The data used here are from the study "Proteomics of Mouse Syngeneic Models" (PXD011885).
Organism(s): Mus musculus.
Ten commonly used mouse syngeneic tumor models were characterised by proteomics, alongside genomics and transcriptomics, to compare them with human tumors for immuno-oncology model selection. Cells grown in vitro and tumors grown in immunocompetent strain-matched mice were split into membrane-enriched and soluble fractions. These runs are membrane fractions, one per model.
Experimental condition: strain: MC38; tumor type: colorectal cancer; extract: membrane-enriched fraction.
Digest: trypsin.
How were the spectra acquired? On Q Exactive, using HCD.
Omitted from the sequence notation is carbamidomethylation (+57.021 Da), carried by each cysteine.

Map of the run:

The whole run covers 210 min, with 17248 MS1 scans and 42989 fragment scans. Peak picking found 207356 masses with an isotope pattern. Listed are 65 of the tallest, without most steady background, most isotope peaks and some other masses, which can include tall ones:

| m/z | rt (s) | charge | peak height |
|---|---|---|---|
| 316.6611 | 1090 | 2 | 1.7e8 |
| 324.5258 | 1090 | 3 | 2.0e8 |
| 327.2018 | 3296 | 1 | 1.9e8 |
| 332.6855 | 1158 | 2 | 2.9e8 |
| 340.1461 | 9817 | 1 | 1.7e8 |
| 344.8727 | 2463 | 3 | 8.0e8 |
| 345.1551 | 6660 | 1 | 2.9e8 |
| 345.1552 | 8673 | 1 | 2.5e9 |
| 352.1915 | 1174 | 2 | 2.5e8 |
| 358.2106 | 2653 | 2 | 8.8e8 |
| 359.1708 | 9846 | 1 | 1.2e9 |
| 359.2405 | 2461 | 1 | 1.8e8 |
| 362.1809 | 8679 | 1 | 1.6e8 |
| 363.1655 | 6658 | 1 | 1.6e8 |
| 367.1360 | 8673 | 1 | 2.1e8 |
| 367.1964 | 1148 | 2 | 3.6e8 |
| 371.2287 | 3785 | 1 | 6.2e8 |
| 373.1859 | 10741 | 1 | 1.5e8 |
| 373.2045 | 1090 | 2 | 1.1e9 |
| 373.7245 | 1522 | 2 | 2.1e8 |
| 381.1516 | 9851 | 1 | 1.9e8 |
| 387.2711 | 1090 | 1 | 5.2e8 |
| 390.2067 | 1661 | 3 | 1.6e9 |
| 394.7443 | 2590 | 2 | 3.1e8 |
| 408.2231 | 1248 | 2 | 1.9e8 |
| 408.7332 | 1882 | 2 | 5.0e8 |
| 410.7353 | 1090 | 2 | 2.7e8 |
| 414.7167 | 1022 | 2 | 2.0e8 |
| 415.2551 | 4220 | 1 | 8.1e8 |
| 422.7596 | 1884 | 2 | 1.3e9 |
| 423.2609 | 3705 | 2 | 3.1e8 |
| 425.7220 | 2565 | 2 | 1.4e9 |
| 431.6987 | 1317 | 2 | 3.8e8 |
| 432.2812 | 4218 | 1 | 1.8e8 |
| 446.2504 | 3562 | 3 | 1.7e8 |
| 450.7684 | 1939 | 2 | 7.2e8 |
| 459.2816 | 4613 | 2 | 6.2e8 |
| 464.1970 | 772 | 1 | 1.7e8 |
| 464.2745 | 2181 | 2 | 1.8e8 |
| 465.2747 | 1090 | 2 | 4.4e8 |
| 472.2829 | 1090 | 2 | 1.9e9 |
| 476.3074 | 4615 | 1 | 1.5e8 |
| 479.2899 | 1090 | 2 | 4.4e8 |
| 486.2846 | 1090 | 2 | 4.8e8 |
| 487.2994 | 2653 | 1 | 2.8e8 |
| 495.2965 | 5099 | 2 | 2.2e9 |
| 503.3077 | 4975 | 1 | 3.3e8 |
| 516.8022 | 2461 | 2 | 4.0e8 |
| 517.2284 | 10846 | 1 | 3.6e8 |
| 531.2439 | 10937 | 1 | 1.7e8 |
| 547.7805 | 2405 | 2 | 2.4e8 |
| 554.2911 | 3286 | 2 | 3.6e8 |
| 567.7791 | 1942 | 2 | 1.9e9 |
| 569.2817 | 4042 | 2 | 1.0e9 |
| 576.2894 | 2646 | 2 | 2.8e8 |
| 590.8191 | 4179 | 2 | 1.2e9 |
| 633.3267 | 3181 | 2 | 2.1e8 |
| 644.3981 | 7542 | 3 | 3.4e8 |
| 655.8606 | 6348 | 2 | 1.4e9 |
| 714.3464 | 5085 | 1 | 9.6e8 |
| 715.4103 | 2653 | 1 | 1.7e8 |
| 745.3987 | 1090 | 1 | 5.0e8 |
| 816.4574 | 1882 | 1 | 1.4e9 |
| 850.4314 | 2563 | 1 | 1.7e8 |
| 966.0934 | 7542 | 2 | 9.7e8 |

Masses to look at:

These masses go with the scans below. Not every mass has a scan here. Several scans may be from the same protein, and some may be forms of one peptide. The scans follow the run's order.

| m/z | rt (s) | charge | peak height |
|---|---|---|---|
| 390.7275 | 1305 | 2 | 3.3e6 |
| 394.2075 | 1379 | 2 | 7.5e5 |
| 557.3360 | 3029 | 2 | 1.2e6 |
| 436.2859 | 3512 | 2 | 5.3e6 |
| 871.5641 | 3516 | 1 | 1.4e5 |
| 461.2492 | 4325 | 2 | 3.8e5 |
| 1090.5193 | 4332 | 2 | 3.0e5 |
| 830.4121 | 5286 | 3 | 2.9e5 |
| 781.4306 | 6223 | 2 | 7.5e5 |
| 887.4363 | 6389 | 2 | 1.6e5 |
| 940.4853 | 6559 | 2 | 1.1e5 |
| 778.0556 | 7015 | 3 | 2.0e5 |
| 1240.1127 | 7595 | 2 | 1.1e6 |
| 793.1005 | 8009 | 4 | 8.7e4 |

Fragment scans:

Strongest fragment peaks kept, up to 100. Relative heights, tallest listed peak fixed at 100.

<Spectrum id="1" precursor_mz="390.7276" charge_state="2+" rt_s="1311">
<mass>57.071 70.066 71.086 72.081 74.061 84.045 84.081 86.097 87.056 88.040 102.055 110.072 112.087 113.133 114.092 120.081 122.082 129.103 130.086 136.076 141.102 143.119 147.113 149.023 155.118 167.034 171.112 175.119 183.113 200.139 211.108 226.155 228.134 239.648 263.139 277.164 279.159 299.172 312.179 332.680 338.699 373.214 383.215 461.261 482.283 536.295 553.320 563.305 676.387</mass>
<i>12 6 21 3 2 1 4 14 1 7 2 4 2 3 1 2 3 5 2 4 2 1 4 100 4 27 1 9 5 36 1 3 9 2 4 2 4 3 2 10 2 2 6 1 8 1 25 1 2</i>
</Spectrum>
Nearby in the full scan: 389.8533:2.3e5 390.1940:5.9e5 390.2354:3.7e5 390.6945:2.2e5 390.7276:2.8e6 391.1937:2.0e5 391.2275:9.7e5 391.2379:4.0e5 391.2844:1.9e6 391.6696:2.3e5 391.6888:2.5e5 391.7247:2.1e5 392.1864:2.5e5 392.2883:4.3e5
Putative peptide: NIAVAHR
Estimated confidence: high, 99%
Interpreted peaks:
* 175.119 = y(1)
* 312.179 = y(2)
* 383.215 = y(3)
* 482.283 = y(4)
* 553.320 = y(5)
* 277.164 = y(5)^2
* 228.134 = b(2)
* 299.172 = b(3)
* 536.295 = y(5)-NH3
* 211.108 = b(2)-NH3
* 87.056 = a(1)
* 200.139 = a(2)
* 72.081 = immonium V
* 86.097 = immonium L/I
* 110.072 = immonium H
* 112.087 = immonium R-NH3

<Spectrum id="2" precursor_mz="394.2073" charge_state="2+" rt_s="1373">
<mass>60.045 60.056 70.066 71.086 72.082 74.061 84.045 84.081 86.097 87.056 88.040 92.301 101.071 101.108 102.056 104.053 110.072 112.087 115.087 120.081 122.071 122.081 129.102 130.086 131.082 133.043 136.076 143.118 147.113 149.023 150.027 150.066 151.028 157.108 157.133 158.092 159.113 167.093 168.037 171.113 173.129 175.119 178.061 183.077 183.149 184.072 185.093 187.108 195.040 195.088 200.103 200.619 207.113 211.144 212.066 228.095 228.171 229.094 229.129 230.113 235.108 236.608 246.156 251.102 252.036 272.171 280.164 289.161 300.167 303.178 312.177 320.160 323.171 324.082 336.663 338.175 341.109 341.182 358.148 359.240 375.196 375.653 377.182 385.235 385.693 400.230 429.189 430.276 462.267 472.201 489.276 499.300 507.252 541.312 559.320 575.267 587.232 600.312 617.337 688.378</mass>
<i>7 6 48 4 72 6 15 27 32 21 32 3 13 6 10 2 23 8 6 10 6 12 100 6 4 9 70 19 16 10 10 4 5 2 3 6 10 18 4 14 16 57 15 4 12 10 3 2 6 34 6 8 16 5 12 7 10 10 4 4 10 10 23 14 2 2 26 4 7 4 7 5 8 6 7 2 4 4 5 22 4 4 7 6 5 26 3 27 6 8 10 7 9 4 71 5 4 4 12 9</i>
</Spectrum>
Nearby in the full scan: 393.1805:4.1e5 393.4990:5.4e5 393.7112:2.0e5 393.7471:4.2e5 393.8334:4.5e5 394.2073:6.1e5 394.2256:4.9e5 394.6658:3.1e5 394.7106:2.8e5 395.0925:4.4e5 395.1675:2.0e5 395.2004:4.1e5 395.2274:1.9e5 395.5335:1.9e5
Putative peptide: NNEALAR
Estimated confidence: medium, 80%
Alternatives: another sequence or form (very low, 20%)
Interpreted peaks:
* 175.119 = y(1)
* 246.156 = y(2)
* 359.240 = y(3)
* 430.276 = y(4)
* 559.320 = y(5)
* 280.164 = y(5)^2
* 229.094 = b(2)
* 157.108 = y(1)-H2O
* 158.092 = y(1)-NH3
* 229.129 = y(2)-NH3
* 541.312 = y(5)-H2O
* 212.066 = b(2)-NH3
* 341.109 = b(3)-NH3
* 87.056 = a(1)
* 385.693 = prec-NH3^2
* 84.045 = immonium E-H2O
* 86.097 = immonium L/I
* 102.056 = immonium E
* 112.087 = immonium R-NH3

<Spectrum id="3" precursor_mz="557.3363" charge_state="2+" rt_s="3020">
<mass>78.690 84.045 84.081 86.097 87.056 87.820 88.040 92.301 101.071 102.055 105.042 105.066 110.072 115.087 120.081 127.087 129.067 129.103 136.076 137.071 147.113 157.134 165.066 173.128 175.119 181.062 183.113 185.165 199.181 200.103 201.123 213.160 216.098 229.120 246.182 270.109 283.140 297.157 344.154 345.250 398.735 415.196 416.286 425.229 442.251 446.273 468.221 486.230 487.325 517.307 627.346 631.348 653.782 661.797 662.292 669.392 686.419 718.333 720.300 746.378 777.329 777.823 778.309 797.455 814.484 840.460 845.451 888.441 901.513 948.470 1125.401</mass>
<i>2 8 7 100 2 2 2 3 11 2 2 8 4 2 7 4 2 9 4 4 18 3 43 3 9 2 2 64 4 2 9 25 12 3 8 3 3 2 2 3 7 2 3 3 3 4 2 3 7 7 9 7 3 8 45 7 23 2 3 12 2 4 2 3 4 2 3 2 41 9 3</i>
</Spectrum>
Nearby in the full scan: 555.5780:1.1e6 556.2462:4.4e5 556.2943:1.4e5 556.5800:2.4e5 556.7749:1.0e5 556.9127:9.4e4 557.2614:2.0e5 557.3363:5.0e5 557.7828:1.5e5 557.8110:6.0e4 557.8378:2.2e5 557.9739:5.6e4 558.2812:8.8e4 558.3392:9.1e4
Putative peptide: VLSQQAAAVVK
Estimated confidence: high, 99%
Interpreted peaks:
* 147.113 = y(1)
* 246.182 = y(2)
* 345.250 = y(3)
* 416.286 = y(4)
* 487.325 = y(5)
* 686.419 = y(7)
* 814.484 = y(8)
* 901.513 = y(9)
* 213.160 = b(2)
* 627.346 = b(6)
* 129.103 = y(1)-H2O
* 669.392 = y(7)-NH3
* 797.455 = y(8)-NH3
* 442.251 = y(9)-H2O^2
* 185.165 = a(2)
* 173.128 = int(LS-CO)
* 183.113 = int(LS-H2O)
* 200.103 = int(QA)
* 201.123 = int(LS)
* 216.098 = int(SQ)
* 415.196 = int(SQQA)
* 84.045 = immonium Q-NH3
* 84.081 = immonium K-NH3
* 86.097 = immonium L/I
* 101.071 = immonium Q

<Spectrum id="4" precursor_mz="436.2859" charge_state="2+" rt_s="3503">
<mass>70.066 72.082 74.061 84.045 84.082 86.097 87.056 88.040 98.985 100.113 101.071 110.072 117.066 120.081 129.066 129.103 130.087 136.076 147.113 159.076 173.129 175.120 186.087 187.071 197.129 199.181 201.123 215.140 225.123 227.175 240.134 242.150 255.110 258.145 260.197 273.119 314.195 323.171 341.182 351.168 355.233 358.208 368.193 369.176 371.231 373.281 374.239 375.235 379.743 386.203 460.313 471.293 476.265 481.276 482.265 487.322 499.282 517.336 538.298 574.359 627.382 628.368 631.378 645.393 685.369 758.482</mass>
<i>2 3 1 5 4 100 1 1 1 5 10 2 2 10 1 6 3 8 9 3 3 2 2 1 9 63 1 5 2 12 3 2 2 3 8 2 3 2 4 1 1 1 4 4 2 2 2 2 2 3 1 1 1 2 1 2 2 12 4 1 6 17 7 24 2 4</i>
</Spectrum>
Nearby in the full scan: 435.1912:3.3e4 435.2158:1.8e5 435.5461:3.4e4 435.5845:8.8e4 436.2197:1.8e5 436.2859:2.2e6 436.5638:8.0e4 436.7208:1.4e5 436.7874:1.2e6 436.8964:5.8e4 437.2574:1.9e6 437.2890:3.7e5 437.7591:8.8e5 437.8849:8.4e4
Putative peptide: LIQGSILK
Estimated confidence: high, 99%
Interpreted peaks:
* 147.113 = y(1)
* 260.197 = y(2)
* 373.281 = y(3)
* 460.313 = y(4)
* 517.336 = y(5)
* 645.393 = y(6)
* 758.482 = y(7)
* 379.743 = y(7)^2
* 227.175 = b(2)
* 355.233 = b(3)
* 129.103 = y(1)-H2O
* 130.087 = y(1)-NH3
* 627.382 = y(6)-H2O
* 628.368 = y(6)-NH3
* 314.195 = y(6)-H2O^2
* 371.231 = y(7)-NH3^2
* 481.276 = b(5)-H2O
* 482.265 = b(5)-NH3
* 199.181 = a(2)
* 173.129 = int(SI-CO)
* 186.087 = int(QG)
* 201.123 = int(SI)
* 240.134 = int(GSI-H2O)
* 242.150 = int(IQ)
* 255.110 = int(QGS-H2O)
* 258.145 = int(GSI)
* 273.119 = int(QGS)
* 386.203 = int(IQGS)
* 84.045 = immonium Q-NH3
* 84.082 = immonium K-NH3
* 86.097 = immonium L/I
* 101.071 = immonium Q

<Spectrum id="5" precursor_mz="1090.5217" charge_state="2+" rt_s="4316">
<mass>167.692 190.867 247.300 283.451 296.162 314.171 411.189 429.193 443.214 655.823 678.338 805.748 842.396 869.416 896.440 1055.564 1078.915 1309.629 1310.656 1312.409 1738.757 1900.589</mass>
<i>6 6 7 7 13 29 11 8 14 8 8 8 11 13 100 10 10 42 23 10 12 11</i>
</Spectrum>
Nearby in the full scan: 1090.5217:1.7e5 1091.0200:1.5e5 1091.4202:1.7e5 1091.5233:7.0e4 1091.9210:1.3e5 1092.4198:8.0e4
Putative peptide: [Acetyl]-ATVEPETTPTTNPPPAEEEK
Estimated confidence: low, 60%
Alternatives: another sequence or form (low, 40%)
Interpreted peaks:
* 896.440 = y(8)
* 1309.629 = y(12)
* 869.416 = y(16)^2
* 314.171 = b(3)
* 443.214 = b(4)
* 296.162 = b(3)-H2O

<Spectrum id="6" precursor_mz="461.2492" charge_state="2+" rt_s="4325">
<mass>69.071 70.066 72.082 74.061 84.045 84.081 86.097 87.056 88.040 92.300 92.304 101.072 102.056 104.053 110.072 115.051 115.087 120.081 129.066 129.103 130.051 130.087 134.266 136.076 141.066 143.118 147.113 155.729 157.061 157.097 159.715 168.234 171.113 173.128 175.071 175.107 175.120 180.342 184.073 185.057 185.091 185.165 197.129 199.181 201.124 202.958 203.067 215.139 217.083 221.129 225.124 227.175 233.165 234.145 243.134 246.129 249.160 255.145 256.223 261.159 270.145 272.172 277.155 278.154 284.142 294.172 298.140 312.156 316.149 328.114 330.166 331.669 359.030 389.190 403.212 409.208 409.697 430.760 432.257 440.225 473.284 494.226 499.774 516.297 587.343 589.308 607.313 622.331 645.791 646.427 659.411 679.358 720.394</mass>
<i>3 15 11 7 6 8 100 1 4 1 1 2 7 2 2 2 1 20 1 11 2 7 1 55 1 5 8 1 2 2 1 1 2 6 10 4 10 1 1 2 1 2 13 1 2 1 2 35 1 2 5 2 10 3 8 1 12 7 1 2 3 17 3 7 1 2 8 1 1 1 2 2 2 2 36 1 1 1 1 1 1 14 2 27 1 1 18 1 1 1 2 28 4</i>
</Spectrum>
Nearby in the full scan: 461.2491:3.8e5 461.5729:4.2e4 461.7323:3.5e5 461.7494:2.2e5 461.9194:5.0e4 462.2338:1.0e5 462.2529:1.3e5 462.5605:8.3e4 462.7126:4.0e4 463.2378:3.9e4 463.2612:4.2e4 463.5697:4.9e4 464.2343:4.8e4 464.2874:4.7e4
Putative peptide: ELYIMPR
Estimated confidence: high, 99%
Interpreted peaks:
* 175.120 = y(1)
* 272.172 = y(2)
* 403.212 = y(3)
* 516.297 = y(4)
* 679.358 = y(5)
* 243.134 = b(2)
* 255.145 = y(2)-NH3
* 331.669 = y(5)-NH3^2
* 225.124 = b(2)-H2O
* 102.056 = a(1)
* 215.139 = a(2)
* 249.160 = int(LY-CO)
* 277.155 = int(LY)
* 70.066 = immonium P
* 84.045 = immonium E-H2O
* 86.097 = immonium L/I
* 104.053 = immonium M
* 136.076 = immonium Y

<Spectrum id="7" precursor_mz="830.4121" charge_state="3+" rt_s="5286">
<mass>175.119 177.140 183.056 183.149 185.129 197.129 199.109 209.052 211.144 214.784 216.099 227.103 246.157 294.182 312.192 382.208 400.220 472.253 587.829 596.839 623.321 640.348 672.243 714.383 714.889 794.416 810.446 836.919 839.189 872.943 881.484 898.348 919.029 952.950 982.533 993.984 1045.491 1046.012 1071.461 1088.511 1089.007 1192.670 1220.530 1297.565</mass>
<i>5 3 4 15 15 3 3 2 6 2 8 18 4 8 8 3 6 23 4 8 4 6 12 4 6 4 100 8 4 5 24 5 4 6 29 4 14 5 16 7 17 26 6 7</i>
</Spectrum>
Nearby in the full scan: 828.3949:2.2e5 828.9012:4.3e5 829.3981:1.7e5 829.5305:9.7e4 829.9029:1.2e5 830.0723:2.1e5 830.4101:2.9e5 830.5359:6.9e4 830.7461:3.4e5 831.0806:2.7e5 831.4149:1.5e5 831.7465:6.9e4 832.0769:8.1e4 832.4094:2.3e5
Putative peptide: ALSQPEDGSGEPEPLTAPLQPEAR
Estimated confidence: fairly high, 90%
Interpreted peaks:
* 175.119 = y(1)
* 246.157 = y(2)
* 472.253 = y(4)
* 810.446 = y(7)
* 881.484 = y(8)
* 982.533 = y(9)
* 1192.670 = y(11)
* 596.839 = y(11)^2
* 185.129 = b(2)
* 400.220 = b(4)
* 1071.461 = b(11)
* 1297.565 = b(13)
* 587.829 = y(11)-H2O^2
* 382.208 = b(4)-H2O
* 183.149 = int(PL-CO)
* 199.109 = int(PE-CO)
* 211.144 = int(PL)
* 216.099 = int(SQ)
* 227.103 = int(PE)
* 294.182 = int(PLT-H2O)
* 312.192 = int(PLT)

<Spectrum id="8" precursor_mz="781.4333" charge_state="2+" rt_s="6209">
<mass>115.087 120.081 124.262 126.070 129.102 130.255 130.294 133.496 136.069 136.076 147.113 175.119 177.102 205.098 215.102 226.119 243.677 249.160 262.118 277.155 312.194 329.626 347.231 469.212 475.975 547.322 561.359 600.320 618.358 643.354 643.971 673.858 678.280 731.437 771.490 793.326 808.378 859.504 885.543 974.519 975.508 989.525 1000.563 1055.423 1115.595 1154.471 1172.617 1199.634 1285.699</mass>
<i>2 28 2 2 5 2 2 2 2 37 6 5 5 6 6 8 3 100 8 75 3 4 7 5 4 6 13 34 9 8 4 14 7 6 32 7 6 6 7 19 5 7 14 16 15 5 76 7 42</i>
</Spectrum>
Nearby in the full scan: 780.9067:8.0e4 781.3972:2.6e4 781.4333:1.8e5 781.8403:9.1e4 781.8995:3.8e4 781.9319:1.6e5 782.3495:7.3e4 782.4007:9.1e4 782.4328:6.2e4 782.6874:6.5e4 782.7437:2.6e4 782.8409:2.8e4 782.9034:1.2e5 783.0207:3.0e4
Putative peptide: IYIGDDNPLTLTVK
Estimated confidence: fairly high, 90%
Interpreted peaks:
* 147.113 = y(1)
* 347.231 = y(3)
* 561.359 = y(5)
* 771.490 = y(7)
* 885.543 = y(8)
* 1000.563 = y(9)
* 1115.595 = y(10)
* 1172.617 = y(11)
* 1285.699 = y(12)
* 643.354 = y(12)^2
* 277.155 = b(2)
* 129.102 = y(1)-H2O
* 249.160 = a(2)
* 312.194 = int(PLT)
* 136.076 = immonium Y

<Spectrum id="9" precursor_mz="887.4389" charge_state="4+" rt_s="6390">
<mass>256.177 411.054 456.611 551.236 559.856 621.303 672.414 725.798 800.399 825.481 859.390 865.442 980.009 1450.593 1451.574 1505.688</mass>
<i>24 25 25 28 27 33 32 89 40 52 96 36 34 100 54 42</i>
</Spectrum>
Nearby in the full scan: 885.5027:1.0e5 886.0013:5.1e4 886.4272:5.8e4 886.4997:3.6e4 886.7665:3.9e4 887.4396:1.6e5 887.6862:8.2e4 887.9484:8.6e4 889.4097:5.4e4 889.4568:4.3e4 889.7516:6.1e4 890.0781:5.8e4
Putative peptide: VRPLSFPDQECCVEVINSTTLQLHTPEGYR isolated at M+1
Estimated confidence: low, 60%
Alternatives: another sequence or form (low, 40%)
Interpreted peaks:
* 621.303 = y(5)
* 859.390 = y(7)
* 865.442 = y(15)^2
* 256.177 = b(2)
* 800.399 = y(14)-NH3^2

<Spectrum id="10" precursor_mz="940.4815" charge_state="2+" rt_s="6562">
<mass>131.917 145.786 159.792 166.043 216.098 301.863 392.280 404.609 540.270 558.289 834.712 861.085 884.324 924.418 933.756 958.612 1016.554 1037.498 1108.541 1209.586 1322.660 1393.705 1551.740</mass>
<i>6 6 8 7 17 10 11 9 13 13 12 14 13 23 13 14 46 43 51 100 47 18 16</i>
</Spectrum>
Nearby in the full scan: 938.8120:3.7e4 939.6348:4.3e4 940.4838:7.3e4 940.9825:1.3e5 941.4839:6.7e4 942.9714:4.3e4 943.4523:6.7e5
Putative peptide: SQLSAAITALNSESNFAR
Estimated confidence: fairly high, 90%
Interpreted peaks:
* 924.418 = y(8)
* 1037.498 = y(9)
* 1108.541 = y(10)
* 1209.586 = y(11)
* 1322.660 = y(12)
* 1393.705 = y(13)
* 216.098 = b(2)
* 558.289 = b(6)

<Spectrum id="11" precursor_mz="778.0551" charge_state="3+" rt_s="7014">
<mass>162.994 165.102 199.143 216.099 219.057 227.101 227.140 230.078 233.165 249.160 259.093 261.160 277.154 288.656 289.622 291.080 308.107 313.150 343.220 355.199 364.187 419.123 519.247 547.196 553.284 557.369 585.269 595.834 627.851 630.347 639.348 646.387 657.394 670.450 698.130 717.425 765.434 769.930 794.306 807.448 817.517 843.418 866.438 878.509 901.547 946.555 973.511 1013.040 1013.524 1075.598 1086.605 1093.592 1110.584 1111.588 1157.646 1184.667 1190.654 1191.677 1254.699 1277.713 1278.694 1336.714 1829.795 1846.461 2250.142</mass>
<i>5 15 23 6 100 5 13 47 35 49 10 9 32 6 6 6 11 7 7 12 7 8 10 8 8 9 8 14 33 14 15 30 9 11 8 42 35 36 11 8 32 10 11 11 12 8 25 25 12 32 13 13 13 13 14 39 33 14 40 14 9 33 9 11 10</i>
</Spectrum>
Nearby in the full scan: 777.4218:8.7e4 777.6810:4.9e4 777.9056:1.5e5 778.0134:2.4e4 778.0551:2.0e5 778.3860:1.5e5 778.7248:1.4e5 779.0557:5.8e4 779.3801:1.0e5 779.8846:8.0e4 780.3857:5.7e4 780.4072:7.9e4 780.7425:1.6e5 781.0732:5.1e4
Putative peptide: FCEELDPEKPADALATSLGLR
Estimated confidence: fairly high, 90%
Interpreted peaks:
* 646.387 = y(6)
* 717.425 = y(7)
* 901.547 = y(9)
* 1184.667 = y(12)
* 769.930 = y(15)^2
* 1013.040 = y(19)^2
* 308.107 = b(2)
* 794.306 = b(6)

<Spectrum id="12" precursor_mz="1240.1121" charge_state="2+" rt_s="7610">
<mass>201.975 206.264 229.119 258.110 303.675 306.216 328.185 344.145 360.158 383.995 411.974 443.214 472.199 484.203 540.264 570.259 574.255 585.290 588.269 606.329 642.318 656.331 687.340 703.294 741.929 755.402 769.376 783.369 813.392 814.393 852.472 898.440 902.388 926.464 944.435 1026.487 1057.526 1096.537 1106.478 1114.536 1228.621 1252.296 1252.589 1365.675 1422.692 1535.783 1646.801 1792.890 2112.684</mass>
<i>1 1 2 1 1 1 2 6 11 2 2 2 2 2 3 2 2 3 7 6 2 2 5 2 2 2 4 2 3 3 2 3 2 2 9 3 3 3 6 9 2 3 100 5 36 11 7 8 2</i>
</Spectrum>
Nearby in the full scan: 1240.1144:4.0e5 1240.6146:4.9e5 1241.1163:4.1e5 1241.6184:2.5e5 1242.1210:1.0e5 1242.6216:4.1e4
Putative peptide: LMDLDVEQLGIPEQEYSCVIK
Estimated confidence: high, 99%
Interpreted peaks:
* 606.329 = y(5)
* 898.440 = y(7)
* 1026.487 = y(8)
* 1252.589 = y(10)
* 1365.675 = y(11)
* 1422.692 = y(12)
* 1535.783 = y(13)
* 1792.890 = y(15)
* 360.158 = b(3)
* 588.269 = b(5)
* 687.340 = b(6)
* 944.435 = b(8)
* 1057.526 = b(9)
* 1114.536 = b(10)
* 1646.801 = y(14)-NH3
* 570.259 = b(5)-H2O
* 1096.537 = b(10)-H2O
* 229.119 = int(DL)
* 258.110 = int(EQ)
* 328.185 = int(LDV)
* 344.145 = int(DLD)
* 443.214 = int(DLDV)
* 484.203 = int(PEQE)

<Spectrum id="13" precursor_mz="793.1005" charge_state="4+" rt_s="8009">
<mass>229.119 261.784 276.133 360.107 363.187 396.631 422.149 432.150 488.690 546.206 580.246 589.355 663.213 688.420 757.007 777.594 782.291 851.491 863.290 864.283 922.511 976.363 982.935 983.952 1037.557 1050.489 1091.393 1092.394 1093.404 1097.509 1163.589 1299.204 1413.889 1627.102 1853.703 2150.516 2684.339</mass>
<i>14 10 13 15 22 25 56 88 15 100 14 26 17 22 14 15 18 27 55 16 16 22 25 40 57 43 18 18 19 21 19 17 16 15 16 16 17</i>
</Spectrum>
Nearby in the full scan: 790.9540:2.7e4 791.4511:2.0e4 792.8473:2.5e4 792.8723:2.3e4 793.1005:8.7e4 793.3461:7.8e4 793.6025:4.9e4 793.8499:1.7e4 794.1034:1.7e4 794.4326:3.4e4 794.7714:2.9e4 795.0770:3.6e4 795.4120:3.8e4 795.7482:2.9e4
Putative peptide: no peptide assigned

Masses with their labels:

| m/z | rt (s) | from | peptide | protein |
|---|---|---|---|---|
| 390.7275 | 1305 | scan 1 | NIAVAHR | Nifk |
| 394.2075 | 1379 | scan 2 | NNEALAR (uncertain) | Itgav, if the peptide is right |
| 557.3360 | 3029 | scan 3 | VLSQQAAAVVK | Adsl |
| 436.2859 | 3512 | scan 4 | LIQGSILK | Pcna |
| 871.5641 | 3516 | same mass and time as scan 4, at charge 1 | LIQGSILK | Pcna |
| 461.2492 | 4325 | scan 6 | ELYIMPR | Surf1 |
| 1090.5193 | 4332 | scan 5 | [Acetyl]-ATVEPETTPTTNPPPAEEEK (uncertain) | Eif4e, if the peptide is right |
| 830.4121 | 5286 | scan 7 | ALSQPEDGSGEPEPLTAPLQPEAR | a variant or close relative of Amfr |
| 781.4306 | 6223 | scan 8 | IYIGDDNPLTLTVK | Itgav |
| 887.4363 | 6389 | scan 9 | VRPLSFPDQECCVEVINSTTLQLHTPEGYR isolated at M+1 (uncertain) | Kif23, if the peptide is right |
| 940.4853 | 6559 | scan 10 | SQLSAAITALNSESNFAR | Cs |
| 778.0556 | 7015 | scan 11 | FCEELDPEKPADALATSLGLR | Hpf1 |
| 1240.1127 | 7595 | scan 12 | LMDLDVEQLGIPEQEYSCVIK | Pcna |
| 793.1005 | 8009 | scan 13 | unknown | - |

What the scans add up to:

- Scans 4 and 12: 2 peptides of Proliferating cell nuclear antigen (Pcna, P17918). These scans cover residues 6-13 and 118-138 of its 261 residues.